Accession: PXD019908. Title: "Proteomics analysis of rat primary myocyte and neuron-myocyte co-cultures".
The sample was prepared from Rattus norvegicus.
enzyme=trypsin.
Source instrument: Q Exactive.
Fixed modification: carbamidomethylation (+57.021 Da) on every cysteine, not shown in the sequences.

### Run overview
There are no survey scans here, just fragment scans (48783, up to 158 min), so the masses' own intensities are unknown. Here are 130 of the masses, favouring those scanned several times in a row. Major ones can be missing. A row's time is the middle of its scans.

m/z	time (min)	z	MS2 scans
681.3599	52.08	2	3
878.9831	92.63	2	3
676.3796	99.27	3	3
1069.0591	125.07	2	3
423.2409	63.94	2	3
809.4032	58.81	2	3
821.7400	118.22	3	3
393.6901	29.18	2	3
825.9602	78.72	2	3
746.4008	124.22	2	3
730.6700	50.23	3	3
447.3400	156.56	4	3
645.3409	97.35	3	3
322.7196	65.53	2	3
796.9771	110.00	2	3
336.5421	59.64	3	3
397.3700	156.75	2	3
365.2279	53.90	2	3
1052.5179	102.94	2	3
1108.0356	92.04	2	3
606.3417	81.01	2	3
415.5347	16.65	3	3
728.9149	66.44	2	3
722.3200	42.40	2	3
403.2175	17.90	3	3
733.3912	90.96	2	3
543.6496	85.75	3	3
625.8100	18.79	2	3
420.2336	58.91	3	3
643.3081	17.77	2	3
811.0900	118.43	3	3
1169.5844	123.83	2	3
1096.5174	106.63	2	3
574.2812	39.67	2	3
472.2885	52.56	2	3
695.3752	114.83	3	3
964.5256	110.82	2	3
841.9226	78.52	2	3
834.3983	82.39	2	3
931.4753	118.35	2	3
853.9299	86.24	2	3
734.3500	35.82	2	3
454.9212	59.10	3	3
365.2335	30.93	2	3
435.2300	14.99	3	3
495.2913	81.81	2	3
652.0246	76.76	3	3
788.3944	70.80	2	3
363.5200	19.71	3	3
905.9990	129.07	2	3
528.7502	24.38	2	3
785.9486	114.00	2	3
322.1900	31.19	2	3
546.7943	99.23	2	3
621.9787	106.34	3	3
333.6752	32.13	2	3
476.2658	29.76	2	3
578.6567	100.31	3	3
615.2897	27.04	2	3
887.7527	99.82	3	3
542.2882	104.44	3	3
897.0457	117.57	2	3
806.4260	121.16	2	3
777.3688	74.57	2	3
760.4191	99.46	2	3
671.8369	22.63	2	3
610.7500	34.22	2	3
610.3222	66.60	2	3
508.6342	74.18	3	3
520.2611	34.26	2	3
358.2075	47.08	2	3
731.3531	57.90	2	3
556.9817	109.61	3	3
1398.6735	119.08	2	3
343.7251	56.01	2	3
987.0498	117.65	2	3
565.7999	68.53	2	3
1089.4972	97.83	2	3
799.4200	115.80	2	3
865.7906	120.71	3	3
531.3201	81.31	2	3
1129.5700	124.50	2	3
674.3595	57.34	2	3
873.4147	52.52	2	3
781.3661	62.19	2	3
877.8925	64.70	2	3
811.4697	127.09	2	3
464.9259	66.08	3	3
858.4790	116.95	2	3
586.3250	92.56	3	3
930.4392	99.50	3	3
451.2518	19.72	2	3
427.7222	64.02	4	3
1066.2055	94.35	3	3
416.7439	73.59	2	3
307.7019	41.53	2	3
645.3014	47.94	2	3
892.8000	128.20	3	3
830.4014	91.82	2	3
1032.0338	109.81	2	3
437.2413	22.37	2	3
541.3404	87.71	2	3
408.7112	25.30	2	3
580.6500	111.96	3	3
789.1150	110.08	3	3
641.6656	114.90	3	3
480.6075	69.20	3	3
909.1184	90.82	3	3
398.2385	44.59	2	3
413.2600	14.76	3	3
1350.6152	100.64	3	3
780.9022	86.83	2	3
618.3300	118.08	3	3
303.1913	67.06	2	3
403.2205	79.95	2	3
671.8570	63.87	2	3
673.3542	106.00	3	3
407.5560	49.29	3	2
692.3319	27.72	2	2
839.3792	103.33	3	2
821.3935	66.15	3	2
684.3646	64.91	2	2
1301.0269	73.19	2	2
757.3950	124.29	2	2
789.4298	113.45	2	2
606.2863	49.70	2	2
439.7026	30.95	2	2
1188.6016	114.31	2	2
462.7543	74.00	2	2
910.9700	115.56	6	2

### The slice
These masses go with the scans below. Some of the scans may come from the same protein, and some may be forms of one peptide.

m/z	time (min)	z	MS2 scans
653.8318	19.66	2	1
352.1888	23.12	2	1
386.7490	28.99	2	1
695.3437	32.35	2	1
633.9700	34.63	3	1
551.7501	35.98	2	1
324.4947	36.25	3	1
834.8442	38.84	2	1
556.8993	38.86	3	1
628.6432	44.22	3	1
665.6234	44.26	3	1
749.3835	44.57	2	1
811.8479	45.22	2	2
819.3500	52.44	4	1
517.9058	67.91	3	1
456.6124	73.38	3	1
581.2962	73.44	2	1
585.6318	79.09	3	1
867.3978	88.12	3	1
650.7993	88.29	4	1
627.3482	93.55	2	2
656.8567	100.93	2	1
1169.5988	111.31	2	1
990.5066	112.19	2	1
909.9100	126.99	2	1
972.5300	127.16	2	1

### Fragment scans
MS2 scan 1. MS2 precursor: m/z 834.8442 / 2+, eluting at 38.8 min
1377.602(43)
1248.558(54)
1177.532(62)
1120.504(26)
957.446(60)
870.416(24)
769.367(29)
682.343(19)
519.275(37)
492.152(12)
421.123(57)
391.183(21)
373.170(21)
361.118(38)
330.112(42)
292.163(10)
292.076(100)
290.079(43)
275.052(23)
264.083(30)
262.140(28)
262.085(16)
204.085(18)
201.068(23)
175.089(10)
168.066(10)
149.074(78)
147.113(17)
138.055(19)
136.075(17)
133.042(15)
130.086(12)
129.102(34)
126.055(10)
Annotation: 129.102: y1-H2O, 130.086: y1-NH3, 133.042: imm(C(cam)), 136.075: imm(Y), 147.113: y1, 262.085: internal-CE-CO, 262.140: y2, 264.083: a2, 290.079: internal-CE, 292.076: b2, 292.163: internal-YK, 361.118: internal-CEA, 373.170: y3-H2O, 391.183: y3, 421.123: b3, 492.152: b4, 519.275: y4, 682.343: y5, 769.367: y6, 870.416: y7, 957.446: y8, 1120.504: y9, 1177.532: y10, 1248.558: y11, 1377.602: y12
ID: MCEAGYSTSYKEDK
Estimated probability: 0.99
Other possibilities: -
Source protein: Cathepsin B (Ctsb, P00787)

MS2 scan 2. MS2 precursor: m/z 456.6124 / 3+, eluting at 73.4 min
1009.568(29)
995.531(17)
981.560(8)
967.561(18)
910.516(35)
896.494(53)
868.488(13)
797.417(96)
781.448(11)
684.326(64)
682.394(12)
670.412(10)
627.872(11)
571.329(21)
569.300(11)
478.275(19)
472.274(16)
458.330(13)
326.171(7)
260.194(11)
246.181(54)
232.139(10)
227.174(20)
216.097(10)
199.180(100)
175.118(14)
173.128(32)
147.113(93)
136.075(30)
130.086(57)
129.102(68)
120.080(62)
Annotation: 129.102: y1-H2O, 130.086: y1-NH3, 147.113: y1, 173.128: y3++, 199.180: a2, 227.174: b2, 246.181: y2, 326.171: internal-PDI, 458.330: y4, 571.329: y10++, 627.872: y11++, 670.412: y6
ID: LLDTVRPDIVVK
Estimated probability: 0.99
Other possibilities: -
Source protein: F-box only protein 6 (Fbxo6, Q923V4)

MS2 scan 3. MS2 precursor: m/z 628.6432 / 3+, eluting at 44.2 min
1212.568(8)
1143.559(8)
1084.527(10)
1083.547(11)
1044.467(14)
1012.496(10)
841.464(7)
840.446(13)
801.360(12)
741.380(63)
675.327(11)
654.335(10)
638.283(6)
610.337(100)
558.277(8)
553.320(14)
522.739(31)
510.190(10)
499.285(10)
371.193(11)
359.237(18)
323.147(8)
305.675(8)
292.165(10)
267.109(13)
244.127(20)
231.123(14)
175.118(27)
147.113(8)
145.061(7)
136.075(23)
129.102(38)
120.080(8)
Annotation: 136.075: imm(Y), 145.061: b2, 175.118: y1, 244.127: b3, 267.109: internal-HE, 292.165: internal-YK, 305.675: y6++, 323.147: internal-GGHA, 359.237: y3, 371.193: y7++, 522.739: b10++, 553.320: y5, 610.337: y6, 654.335: b6-H2O, 675.327: y13++, 741.380: y7, 840.446: y8, 1012.496: y10, 1044.467: b10, 1083.547: y11, 1143.559: b11, 1212.568: y12
ID: SGVYKHEAGDVMGGHAIR
Estimated probability: 0.99
Other possibilities: -
Source protein: Cathepsin B (Ctsb, P00787)

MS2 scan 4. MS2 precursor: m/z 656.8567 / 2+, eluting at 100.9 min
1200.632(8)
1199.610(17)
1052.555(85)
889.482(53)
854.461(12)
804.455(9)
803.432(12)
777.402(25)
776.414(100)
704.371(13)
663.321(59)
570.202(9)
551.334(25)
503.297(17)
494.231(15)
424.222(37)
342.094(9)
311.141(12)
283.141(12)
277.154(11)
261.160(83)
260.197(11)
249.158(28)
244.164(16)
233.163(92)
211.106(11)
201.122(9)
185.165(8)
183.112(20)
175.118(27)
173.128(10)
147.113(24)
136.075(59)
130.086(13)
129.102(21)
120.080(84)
Annotation: 120.080: imm(F), 136.075: imm(Y), 173.128: internal-SL-CO, 175.118: y1, 183.112: internal-SL-H2O, 201.122: internal-SL, 233.163: a2, 249.158: internal-YI-CO, 261.160: b2, 277.154: internal-YI, 424.222: b3, 503.297: y4, 663.321: y5, 776.414: y6, 889.482: y7, 1052.555: y8, 1199.610: y9
ID: IFYILCSLQR
Estimated probability: 0.99
Other possibilities: -
Source protein: F-box only protein 6 (Fbxo6, Q923V4)

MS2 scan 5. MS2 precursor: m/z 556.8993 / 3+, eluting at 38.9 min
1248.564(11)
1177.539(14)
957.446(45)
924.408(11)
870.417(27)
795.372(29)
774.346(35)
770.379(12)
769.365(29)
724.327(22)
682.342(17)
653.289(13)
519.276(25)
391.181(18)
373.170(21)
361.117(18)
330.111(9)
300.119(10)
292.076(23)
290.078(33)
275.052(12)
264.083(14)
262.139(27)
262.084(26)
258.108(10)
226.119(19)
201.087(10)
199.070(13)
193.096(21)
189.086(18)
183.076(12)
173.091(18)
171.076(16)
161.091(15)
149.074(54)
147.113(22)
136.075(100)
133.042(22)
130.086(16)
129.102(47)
Same neutral mass as scan 1, at another charge and at about the same time. The peaks in common include scan 1's y3, y4, y5, y6, y7, y8, y10 and y11.
Annotation: 129.102: y1-H2O, 130.086: y1-NH3, 133.042: imm(C(cam)), 136.075: imm(Y), 147.113: y1, 161.091: internal-ST-CO, 171.076: internal-ST-H2O, 173.091: internal-EA-CO, 183.076: internal-EA-H2O, 189.086: internal-ST, 201.087: internal-EA, 258.108: internal-EAG, 262.084: internal-CE-CO, 262.139: y2, 264.083: a2, 290.078: internal-CE, 292.076: b2, 361.117: internal-CEA, 373.170: y3-H2O, 391.181: y3, 519.276: y4, 682.342: y5, 769.365: y6, 870.417: y7, 957.446: y8, 1177.539: y10, 1248.564: y11
ID: MCEAGYSTSYKEDK
Estimated probability: 0.99
Other possibilities: -
Source protein: Cathepsin B (Ctsb, P00787)

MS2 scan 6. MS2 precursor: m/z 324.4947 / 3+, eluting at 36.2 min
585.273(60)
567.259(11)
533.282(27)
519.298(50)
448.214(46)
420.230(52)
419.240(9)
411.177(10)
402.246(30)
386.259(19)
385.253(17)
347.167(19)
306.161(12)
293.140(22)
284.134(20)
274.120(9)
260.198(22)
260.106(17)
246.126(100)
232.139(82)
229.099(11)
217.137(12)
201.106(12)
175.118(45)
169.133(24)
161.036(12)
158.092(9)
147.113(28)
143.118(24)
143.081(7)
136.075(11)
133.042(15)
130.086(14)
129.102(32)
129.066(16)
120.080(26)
Annotation: 133.042: imm(C(cam)), 158.092: y1-NH3, 175.118: y1, 232.139: y2, 246.126: a2, 274.120: b2, 284.134: y5-H2O++, 293.140: y5++, 347.167: y3, 411.177: internal-CIH, 448.214: y4, 567.259: y5-H2O, 585.273: y5
ID: ICIHTN(+0.98)GR
Estimated probability: 0.99
Other possibilities: -
Source protein: Cathepsin B (Ctsb, P00787)

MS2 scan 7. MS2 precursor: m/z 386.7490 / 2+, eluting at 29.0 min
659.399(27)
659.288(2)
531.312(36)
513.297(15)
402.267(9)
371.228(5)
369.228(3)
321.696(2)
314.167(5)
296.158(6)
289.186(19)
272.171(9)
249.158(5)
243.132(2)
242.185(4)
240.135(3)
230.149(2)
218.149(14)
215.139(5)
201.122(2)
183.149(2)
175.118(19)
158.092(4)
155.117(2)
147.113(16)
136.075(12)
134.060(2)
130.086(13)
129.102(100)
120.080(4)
Annotation: 129.102: y1-H2O, 130.086: y1-NH3, 147.113: y1, 201.122: y2-NH3, 215.139: internal-EI-CO, 218.149: y2, 242.185: b2, 243.132: internal-EI, 289.186: y3, 296.158: internal-EIA-H2O, 314.167: internal-EIA, 321.696: y6-NH3++, 371.228: b3, 402.267: y4, 513.297: y5-H2O, 531.312: y5, 659.399: y6
ID: IKEIAAK
Estimated probability: 0.99
Other possibilities: -
Source protein: Aldo-keto reductase family 1 member B1 (Akr1b1, P07943) (or a close relative)

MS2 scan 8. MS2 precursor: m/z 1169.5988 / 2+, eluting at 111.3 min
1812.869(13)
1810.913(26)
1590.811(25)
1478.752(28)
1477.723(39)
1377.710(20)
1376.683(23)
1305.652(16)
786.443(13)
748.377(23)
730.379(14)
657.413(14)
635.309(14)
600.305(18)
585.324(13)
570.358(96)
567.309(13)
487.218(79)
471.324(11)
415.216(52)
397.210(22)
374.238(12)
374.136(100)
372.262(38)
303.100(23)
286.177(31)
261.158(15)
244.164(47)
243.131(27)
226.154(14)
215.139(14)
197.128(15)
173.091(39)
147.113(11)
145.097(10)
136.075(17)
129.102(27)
Annotation: 129.102: y1-H2O, 136.075: imm(Y), 145.097: a2, 147.113: y1, 173.091: b2, 197.128: internal-LT-H2O, 215.139: internal-LT, 226.154: y2-H2O, 243.131: internal-IE, 244.164: y2, 286.177: b3, 372.262: y3, 397.210: b4-H2O, 415.216: b4, 471.324: y4, 567.309: b6-H2O, 585.324: b6, 657.413: y5, 730.379: b7-H2O, 748.377: b7, 786.443: y6, 1305.652: y10, 1376.683: y11, 1477.723: y12, 1590.811: y13, 1810.913: y15
ID: TAIELGYLTAEQFDEWVKPK
Estimated probability: 0.99
Other possibilities: -
Source protein: Fumarate hydratase, mitochondrial (Fh, P14408)

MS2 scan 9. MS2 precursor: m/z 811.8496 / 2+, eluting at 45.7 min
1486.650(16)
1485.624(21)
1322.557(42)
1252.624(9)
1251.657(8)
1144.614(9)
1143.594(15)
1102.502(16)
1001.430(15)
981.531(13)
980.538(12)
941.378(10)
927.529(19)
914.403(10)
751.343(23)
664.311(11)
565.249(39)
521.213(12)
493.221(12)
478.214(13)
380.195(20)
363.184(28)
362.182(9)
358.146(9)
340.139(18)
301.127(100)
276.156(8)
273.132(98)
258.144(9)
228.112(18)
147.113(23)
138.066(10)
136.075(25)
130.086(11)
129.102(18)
Annotation: 129.102: y1-H2O, 130.086: y1-NH3, 136.075: imm(Y), 147.113: y1, 258.144: y2-H2O, 273.132: a2, 276.156: y2, 301.127: b2, 340.139: b3-H2O, 358.146: b3, 363.184: y3, 478.214: y4, 521.213: b4, 565.249: y5, 664.311: y6, 751.343: y7, 914.403: y8, 941.378: b8-H2O, 1001.430: y9, 1102.502: y10, 1322.557: y12, 1485.624: y13
ID: HYGYTSYSVSDSEK
Estimated probability: 0.99
Other possibilities: -
Source protein: Cathepsin B (Ctsb, P00787)

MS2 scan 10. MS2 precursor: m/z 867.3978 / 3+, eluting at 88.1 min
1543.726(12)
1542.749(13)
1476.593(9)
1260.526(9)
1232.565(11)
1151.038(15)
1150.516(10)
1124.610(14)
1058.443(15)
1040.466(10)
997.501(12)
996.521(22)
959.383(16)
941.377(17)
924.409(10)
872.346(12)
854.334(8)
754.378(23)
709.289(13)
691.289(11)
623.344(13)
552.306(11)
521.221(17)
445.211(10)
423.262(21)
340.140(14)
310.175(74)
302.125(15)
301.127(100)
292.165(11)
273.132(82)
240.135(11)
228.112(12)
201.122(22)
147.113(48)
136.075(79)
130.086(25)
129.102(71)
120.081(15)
Compared with scan 9, this peptide measures about 977.49 Da heavier. Recurring here: that scan's b2, b4 and y1. Shifted by that mass: that scan's y5 to 1542.749 (y13 here).
Annotation: 129.102: y1-H2O, 130.086: y1-NH3, 136.075: imm(Y), 147.113: y1, 273.132: a2, 292.165: y2-H2O, 301.127: b2, 310.175: y2, 340.140: b3-H2O, 423.262: y3, 445.211: internal-EIMA, 521.221: b4, 552.306: y4, 623.344: y5, 691.289: b6-H2O, 709.289: b6, 754.378: y6, 854.334: b7-H2O, 872.346: b7, 941.377: b8-H2O, 959.383: b8, 996.521: y8, 1040.466: b9-H2O, 1058.443: b9, 1124.610: y9, 1150.516: y20++, 1260.526: b11, 1476.593: b13, 1542.749: y13
ID: HYGYTSYSVSDSEKEIMAEIYK
Estimated probability: 0.99
Other possibilities: -
Source protein: Cathepsin B (Ctsb, P00787)

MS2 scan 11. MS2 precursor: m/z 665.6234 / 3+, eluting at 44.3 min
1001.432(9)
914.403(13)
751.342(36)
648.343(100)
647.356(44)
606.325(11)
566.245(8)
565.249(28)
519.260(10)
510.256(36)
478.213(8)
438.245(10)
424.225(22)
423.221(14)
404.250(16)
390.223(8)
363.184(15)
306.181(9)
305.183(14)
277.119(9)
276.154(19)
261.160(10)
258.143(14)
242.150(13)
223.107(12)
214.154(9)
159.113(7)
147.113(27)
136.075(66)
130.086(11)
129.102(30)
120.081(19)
Compared with scan 9, the neutral mass is about 372.16 Da heavier. Shared peaks include that scan's y1, y2, y3, y4, y5, y7, y8 and y9.
Annotation: 129.102: y1-H2O, 130.086: y1-NH3, 136.075: imm(Y), 147.113: y1, 258.143: y2-H2O, 276.154: y2, 363.184: y3, 478.213: y4, 565.249: y5, 751.342: y7, 914.403: y8, 1001.432: y9
ID: EDKHYGYTSYSVSDSEK
Estimated probability: 0.99
Other possibilities: -
Source protein: Cathepsin B (Ctsb, P00787)

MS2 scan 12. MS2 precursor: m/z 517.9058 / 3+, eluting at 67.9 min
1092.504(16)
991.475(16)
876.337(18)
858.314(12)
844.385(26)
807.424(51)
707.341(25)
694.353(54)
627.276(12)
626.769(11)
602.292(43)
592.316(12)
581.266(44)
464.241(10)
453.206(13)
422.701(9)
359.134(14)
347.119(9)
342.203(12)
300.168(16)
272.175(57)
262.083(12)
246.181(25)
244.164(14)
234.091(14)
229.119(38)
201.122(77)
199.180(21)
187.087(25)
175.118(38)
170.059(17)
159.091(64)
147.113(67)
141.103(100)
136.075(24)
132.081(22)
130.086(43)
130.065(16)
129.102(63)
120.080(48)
Annotation: 120.080: imm(F), 129.102: y1-H2O, 130.086: y1-NH3, 147.113: y1, 159.091: imm(W), 246.181: y2, 272.175: a2, 300.168: b2, 422.701: y7++, 592.316: y5, 626.769: y10++, 627.276: y10++ M+1, 707.341: y6, 844.385: y7, 991.475: y8, 1092.504: y9
ID: LWCTFHDQSMVK
Estimated probability: 0.98
Other possibilities: -
Source protein: Aldo-keto reductase family 1 member B1 (Akr1b1, P07943)

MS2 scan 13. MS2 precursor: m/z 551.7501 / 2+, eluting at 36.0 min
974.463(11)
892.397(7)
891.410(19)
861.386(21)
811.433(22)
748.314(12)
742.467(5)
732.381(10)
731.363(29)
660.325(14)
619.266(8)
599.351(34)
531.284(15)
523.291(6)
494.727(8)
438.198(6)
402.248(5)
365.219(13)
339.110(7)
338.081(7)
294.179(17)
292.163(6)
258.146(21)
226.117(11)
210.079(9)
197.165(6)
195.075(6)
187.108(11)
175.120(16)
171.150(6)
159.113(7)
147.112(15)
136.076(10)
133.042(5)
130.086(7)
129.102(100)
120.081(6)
Annotation: 133.042: imm(C(cam)), 175.120: y1, 195.075: b2-NH3, 402.248: y3, 494.727: y8++, 531.284: y4, 660.325: y5, 731.363: y6, 891.410: y7
ID: NPCAEENLR
Estimated probability: 0.99
Other possibilities: -
Source protein: F-box only protein 6 (Fbxo6, Q923V4)

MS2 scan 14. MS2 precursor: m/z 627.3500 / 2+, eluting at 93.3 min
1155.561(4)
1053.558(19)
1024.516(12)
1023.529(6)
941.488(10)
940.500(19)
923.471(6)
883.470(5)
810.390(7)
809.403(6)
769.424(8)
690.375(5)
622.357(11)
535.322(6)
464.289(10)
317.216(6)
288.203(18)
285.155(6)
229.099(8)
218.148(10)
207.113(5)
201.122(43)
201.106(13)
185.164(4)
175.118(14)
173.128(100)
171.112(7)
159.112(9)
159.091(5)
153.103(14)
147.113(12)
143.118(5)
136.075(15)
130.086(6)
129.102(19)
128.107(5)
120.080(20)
Annotation: nothing assigned
ID: none found

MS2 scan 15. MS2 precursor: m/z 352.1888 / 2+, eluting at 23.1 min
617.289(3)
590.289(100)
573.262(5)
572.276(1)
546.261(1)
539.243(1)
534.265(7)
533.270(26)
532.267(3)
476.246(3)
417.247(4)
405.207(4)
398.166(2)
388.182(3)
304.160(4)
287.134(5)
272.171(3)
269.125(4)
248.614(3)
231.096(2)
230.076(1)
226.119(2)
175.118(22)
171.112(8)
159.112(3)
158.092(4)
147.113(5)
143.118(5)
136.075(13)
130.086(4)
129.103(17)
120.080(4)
Annotation: 143.118: a2, 158.092: y1-NH3, 171.112: b2, 175.118: y1, 231.096: internal-TE, 287.134: y2-NH3, 304.160: y2, 388.182: y3-NH3, 405.207: y3, 476.246: y4, 533.270: y5, 572.276: y6-H2O, 573.262: y6-NH3, 590.289: y6
ID: IGGATER
Estimated probability: 0.99
Other possibilities: -
Source protein: Fumarate hydratase, mitochondrial (Fh, P14408)

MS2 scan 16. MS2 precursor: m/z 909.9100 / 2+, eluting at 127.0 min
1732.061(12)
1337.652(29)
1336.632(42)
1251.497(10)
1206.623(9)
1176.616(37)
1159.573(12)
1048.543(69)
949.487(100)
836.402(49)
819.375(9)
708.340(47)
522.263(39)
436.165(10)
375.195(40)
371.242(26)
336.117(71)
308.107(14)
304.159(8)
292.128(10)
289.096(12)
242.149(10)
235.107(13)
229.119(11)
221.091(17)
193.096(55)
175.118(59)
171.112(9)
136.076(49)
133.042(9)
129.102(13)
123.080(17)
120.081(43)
Annotation: 120.081: imm(F), 133.042: imm(C(cam)), 136.076: imm(Y), 175.118: y1, 193.096: a2, 221.091: b2, 242.149: internal-LQ, 289.096: internal-CQ, 304.159: y2, 336.117: b3, 375.195: y3, 436.165: internal-FCQ, 522.263: y4, 708.340: y5, 819.375: y6-NH3, 836.402: y6, 949.487: y7, 1048.543: y8, 1159.573: y9-NH3, 1176.616: y9, 1336.632: y10
ID: GYDFCQVLQWFAER
Estimated probability: 0.99
Other possibilities: -
Source protein: EH-domain containing 4 (Ehd4, F7F1H3)

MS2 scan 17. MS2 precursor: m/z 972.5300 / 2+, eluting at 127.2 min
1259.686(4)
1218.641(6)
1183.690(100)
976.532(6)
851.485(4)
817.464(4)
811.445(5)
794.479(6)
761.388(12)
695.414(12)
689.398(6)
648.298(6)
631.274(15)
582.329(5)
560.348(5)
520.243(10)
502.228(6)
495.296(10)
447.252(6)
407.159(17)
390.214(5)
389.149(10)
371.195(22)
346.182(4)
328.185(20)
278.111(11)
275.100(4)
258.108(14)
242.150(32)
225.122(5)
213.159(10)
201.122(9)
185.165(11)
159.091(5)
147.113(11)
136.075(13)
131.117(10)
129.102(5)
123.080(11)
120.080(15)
Annotation: 129.102: y1-H2O, 136.075: imm(Y), 147.113: y1, 159.091: imm(W), 185.165: internal-VI-CO, 201.122: internal-SL, 213.159: internal-VI, 225.122: b2-NH3, 242.150: b2, 258.108: internal-QE, 371.195: b3, 389.149: internal-EYN-H2O, 390.214: y3, 407.159: internal-EYN, 495.296: internal-PGVIQ, 520.243: internal-EYNI, 582.329: internal-PGVIQS, 631.274: b5-NH3, 648.298: b5, 689.398: y6, 761.388: b6, 817.464: y7, 1183.690: y11
ID: LQEYNIPGVIQSLVGWK
Estimated probability: 0.99
Other possibilities: -
Source protein: Phosphatidate cytidylyltransferase 2 (Cds2, Q91XU8)

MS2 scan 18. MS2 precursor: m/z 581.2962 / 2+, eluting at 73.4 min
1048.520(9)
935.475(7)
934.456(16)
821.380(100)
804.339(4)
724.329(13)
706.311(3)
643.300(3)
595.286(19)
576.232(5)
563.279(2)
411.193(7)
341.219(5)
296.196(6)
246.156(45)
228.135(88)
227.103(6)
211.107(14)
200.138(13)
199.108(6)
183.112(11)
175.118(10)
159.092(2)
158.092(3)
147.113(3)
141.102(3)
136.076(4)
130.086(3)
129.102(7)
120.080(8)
Annotation: 120.080: imm(F), 158.092: y1-NH3, 175.118: y1, 199.108: internal-PE-CO, 200.138: a2, 211.107: b2-NH3, 227.103: internal-PE, 228.135: b2, 246.156: y2, 341.219: b3, 411.193: y7++, 576.232: internal-PESFD, 595.286: y5, 706.311: y6-H2O, 724.329: y6, 821.380: y7, 934.456: y8, 1048.520: y9
ID: INLPESFDAR
Estimated probability: 0.99
Other possibilities: -
Source protein: Cathepsin B (Ctsb, P00787)

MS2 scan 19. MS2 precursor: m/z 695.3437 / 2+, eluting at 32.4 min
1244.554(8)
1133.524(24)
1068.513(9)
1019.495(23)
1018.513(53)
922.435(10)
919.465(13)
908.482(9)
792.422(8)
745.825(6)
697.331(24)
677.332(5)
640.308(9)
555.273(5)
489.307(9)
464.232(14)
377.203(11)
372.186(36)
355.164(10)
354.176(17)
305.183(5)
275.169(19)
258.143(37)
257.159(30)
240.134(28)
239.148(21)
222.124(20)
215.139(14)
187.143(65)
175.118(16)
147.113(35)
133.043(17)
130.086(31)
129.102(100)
Annotation: 129.102: y1-H2O, 130.086: y1-NH3, 147.113: y1, 239.148: b2-H2O, 240.134: b2-NH3, 257.159: b2, 258.143: y2-H2O, 354.176: b3-H2O, 355.164: b3-NH3, 372.186: b3, 377.203: y3, 464.232: y4, 555.273: internal-PETNL, 792.422: y7, 1018.513: y9, 1133.524: y10, 1244.554: y11-NH3
ID: KQDPETNLSTEK
Estimated probability: 0.99
Other possibilities: -
Source protein: Kinesin-like protein KIF1B (Kif1b, O88658)

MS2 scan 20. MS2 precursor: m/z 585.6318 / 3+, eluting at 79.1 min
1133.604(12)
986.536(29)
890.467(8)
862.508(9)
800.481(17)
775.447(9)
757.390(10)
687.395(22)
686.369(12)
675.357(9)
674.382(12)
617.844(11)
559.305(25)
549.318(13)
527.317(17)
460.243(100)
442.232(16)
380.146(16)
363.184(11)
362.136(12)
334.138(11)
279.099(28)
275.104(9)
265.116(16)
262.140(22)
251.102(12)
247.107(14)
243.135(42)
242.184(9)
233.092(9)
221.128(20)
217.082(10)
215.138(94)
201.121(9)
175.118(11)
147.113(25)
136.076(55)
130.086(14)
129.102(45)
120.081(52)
Annotation: 120.081: imm(F), 129.102: y1-H2O, 130.086: y1-NH3, 136.076: imm(Y), 147.113: y1, 215.138: a2, 217.082: internal-DT, 242.184: internal-LK, 243.135: b2, 251.102: internal-YD-CO, 262.140: y2, 279.099: internal-YD, 334.138: internal-FGE, 362.136: internal-YDT-H2O, 363.184: y3, 380.146: internal-YDT, 442.232: y4-H2O, 460.243: y4, 559.305: y5, 617.844: y11++, 675.357: y12++, 687.395: y6, 800.481: y7, 986.536: y9, 1133.604: y10
ID: IEYDTFGELKVPTDK
Estimated probability: 0.99
Other possibilities: -
Source protein: Fumarate hydratase, mitochondrial (Fh, P14408)

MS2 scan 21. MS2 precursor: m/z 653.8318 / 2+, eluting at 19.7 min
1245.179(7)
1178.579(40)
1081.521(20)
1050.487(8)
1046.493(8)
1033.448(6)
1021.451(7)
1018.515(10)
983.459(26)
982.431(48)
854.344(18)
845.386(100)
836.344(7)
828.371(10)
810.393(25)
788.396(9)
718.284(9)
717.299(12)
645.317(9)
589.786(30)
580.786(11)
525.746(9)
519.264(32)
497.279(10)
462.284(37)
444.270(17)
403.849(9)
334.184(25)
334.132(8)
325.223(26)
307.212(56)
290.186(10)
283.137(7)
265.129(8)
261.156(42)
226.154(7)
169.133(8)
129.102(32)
Annotation: 129.102: y1-H2O, 226.154: b2, 261.156: y2, 307.212: b3-H2O, 325.223: b3, 444.270: b4-H2O, 462.284: b4, 497.279: y4, 580.786: b10++, 589.786: y10++, 645.317: precursor-NH3++, 810.393: b7, 828.371: y7-NH3, 845.386: y7, 982.431: y8, 1081.521: y9, 1178.579: y10
ID: KPVHPNDHVNK plus a sodium ion in place of a proton (+21.982 Da), site not determined
Estimated probability: 0.90
Other possibilities: -
Source protein: Fumarate hydratase, mitochondrial (Fh, P14408)

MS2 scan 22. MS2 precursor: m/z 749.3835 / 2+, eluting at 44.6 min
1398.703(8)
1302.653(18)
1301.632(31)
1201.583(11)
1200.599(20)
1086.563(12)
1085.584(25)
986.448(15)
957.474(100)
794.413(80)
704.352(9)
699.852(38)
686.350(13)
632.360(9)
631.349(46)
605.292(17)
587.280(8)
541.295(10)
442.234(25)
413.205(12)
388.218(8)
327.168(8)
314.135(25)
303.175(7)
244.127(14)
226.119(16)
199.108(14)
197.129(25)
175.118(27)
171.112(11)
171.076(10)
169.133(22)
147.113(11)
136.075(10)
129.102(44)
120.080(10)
Annotation: 136.075: imm(Y), 169.133: a2, 171.112: internal-PT-CO, 175.118: y1, 197.129: b2, 199.108: internal-PT, 244.127: internal-DK, 314.135: internal-PTD, 413.205: b4, 541.295: b5, 605.292: internal-PTDKY, 631.349: y6, 686.350: b6-H2O, 699.852: y12++, 704.352: b6, 794.413: y7, 957.474: y8, 1085.584: y9, 1200.599: y10, 1301.632: y11, 1398.703: y12
ID: VPTDKYYGAQTVR
Estimated probability: 0.99
Other possibilities: -
Source protein: Fumarate hydratase, mitochondrial (Fh, P14408)

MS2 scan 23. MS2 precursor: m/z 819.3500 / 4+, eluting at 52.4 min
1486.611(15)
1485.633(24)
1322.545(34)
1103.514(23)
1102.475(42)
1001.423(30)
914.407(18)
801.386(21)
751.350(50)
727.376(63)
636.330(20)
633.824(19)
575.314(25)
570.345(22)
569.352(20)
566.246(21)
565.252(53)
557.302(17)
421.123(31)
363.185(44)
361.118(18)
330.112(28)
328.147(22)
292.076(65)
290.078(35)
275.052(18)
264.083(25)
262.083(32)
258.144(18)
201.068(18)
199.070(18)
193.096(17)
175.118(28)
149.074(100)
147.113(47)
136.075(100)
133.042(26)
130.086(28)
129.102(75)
Annotation: 129.102: y1-H2O, 130.086: y1-NH3, 133.042: imm(C(cam)), 136.075: imm(Y), 147.113: y1, 258.144: y2-H2O, 262.083: internal-CE-CO, 264.083: a2, 290.078: internal-CE, 292.076: b2, 361.118: internal-CEA, 363.185: y3, 421.123: b3, 565.252: y5, 751.350: y7, 914.407: y8, 1001.423: y9, 1102.475: y10, 1485.633: y13
ID: MCEAGYSTSYKEDKHYGYTSYSVSDSEK via the M+2 peak
Estimated probability: 0.90
Other possibilities: -
Source protein: Cathepsin B (Ctsb, P00787)

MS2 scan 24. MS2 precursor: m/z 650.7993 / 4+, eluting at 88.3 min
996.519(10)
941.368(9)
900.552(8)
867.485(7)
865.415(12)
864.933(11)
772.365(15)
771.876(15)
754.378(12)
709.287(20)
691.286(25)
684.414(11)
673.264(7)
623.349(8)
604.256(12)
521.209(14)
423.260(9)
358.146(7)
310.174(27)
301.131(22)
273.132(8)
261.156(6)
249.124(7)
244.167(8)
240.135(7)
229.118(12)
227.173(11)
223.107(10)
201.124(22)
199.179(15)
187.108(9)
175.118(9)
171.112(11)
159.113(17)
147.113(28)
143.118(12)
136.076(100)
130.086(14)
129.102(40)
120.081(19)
Same neutral mass as scan 10, at another charge and at about the same time. Recurring here: scan 10's b4, b6, y1, y2, y3, y5, y6 and y8.
Annotation: 129.102: y1-H2O, 130.086: y1-NH3, 136.076: imm(Y), 147.113: y1, 159.113: internal-SV-CO, 187.108: internal-SV, 273.132: a2, 301.131: b2, 310.174: y2, 358.146: b3, 423.260: y3, 521.209: b4, 604.256: b5-H2O, 623.349: y5, 691.286: b6-H2O, 709.287: b6, 754.378: y6, 771.876: y13++, 864.933: y15++, 941.368: b8-H2O, 996.519: y8
ID: HYGYTSYSVSDSEKEIMAEIYK
Estimated probability: 0.99
Other possibilities: -
Source protein: Cathepsin B (Ctsb, P00787)

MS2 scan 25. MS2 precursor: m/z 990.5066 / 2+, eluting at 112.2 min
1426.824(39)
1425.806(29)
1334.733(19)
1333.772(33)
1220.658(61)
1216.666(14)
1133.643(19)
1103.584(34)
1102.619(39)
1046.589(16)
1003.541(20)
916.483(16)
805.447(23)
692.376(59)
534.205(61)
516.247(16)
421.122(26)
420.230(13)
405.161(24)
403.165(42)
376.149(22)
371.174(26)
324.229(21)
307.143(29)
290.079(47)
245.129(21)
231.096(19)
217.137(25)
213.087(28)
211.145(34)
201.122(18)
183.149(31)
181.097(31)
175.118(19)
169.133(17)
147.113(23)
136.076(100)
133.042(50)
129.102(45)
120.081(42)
Annotation: 120.081: imm(F), 129.102: y1-H2O, 133.042: imm(C(cam)), 147.113: y1, 217.137: a2, 245.129: b2, 403.165: internal-CEI, 405.161: b3, 421.122: internal-MCE, 516.247: internal-CEIL, 534.205: b4, 692.376: y6, 805.447: y7, 916.483: y8-NH3, 1046.589: y9, 1133.643: y10, 1220.658: y11, 1333.772: y12
ID: IMCEILSSLQIGNFQVK
Estimated probability: 0.99
Other possibilities: -
Source protein: Histidine--tRNA ligase, cytoplasmic (Hars1, Q4QQV4)

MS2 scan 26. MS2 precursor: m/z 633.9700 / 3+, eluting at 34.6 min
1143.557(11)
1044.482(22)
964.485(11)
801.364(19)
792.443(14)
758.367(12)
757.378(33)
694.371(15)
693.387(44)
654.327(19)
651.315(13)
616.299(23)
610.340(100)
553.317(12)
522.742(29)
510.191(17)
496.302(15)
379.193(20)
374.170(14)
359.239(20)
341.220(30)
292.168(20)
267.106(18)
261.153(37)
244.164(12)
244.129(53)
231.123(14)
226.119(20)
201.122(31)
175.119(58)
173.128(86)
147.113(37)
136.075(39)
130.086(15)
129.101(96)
Relative to scan 3, the neutral mass is about 15.98 Da heavier. Recurring here: that scan's b3, b10, b10++, b11, y1, y3, y5 and y6. Moved by the same mass, divided by the ion's charge: that scan's y7 to 757.378, y7++ to 379.193.
Annotation: 136.075: imm(Y), 175.119: y1, 226.119: b3-H2O, 244.129: b3, 292.168: internal-YK, 359.239: y3, 379.193: y7++, 496.302: y4, 522.742: b10++, 553.317: y5, 610.340: y6, 654.327: b6-H2O, 757.378: y7, 792.443: y8-CH4SO, 1044.482: b10, 1143.557: b11
ID: SGVYKHEAGDVM(+15.99)GGHAIR
Estimated probability: 0.90
Other possibilities: -
Source protein: Cathepsin B (Ctsb, P00787)

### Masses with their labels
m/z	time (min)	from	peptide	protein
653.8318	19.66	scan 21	KPVHPNDHVNK with a sodium ion in place of a proton (+21.982 Da) (unlocalised)	Fh
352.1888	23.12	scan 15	IGGATER	Fh
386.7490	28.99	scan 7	IKEIAAK	Akr1b1 (or a close relative)
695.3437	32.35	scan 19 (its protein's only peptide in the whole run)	KQDPETNLSTEK	Kif1b (rests on one peptide)
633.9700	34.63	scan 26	SGVYKHEAGDVM(+15.99)GGHAIR	Ctsb
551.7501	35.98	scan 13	NPCAEENLR	Fbxo6
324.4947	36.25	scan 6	ICIHTN(+0.98)GR	Ctsb
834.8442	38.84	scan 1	MCEAGYSTSYKEDK	Ctsb
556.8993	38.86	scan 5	MCEAGYSTSYKEDK	Ctsb
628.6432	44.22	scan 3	SGVYKHEAGDVMGGHAIR	Ctsb
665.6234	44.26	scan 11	EDKHYGYTSYSVSDSEK	Ctsb
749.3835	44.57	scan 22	VPTDKYYGAQTVR	Fh
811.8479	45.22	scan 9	HYGYTSYSVSDSEK	Ctsb
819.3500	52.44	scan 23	MCEAGYSTSYKEDKHYGYTSYSVSDSEK via the M+2 peak	Ctsb
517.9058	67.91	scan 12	LWCTFHDQSMVK	Akr1b1
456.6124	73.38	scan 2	LLDTVRPDIVVK	Fbxo6
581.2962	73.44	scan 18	INLPESFDAR	Ctsb
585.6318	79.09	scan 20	IEYDTFGELKVPTDK	Fh
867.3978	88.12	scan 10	HYGYTSYSVSDSEKEIMAEIYK	Ctsb
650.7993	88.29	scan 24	HYGYTSYSVSDSEKEIMAEIYK	Ctsb
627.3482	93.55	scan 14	unknown	-
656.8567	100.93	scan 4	IFYILCSLQR	Fbxo6
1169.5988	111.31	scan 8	TAIELGYLTAEQFDEWVKPK	Fh
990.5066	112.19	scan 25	IMCEILSSLQIGNFQVK	Hars1
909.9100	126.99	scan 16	GYDFCQVLQWFAER	Ehd4
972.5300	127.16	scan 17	LQEYNIPGVIQSLVGWK	Cds2

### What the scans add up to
- Scans 1, 3, 5, 6, 9, 10, 11, 18, 23, 24 and 26: 8 peptides of Cathepsin B (Ctsb, P00787). These scans cover residues 78-87, 121-128, 210-245 and 264-281 of its 339 residues.
- Scans 2, 4 and 13: 3 peptides of F-box only protein 6 (Fbxo6, Q923V4). These scans cover residues 68-77, 82-90 and 148-159 of its 284 residues.
- Scans 7 and 12: 2 peptides of Aldo-keto reductase family 1 member B1 (Akr1b1, P07943). These scans cover residues 79-90 and 234-240 of its 316 residues. 1 of the peptides could also come from a close relative.
- Scans 8, 15, 20, 21 and 22: 5 peptides of Fumarate hydratase, mitochondrial (Fh, P14408). These scans cover residues 49-71, 78-84, 170-180 and 482-501 of its 507 residues.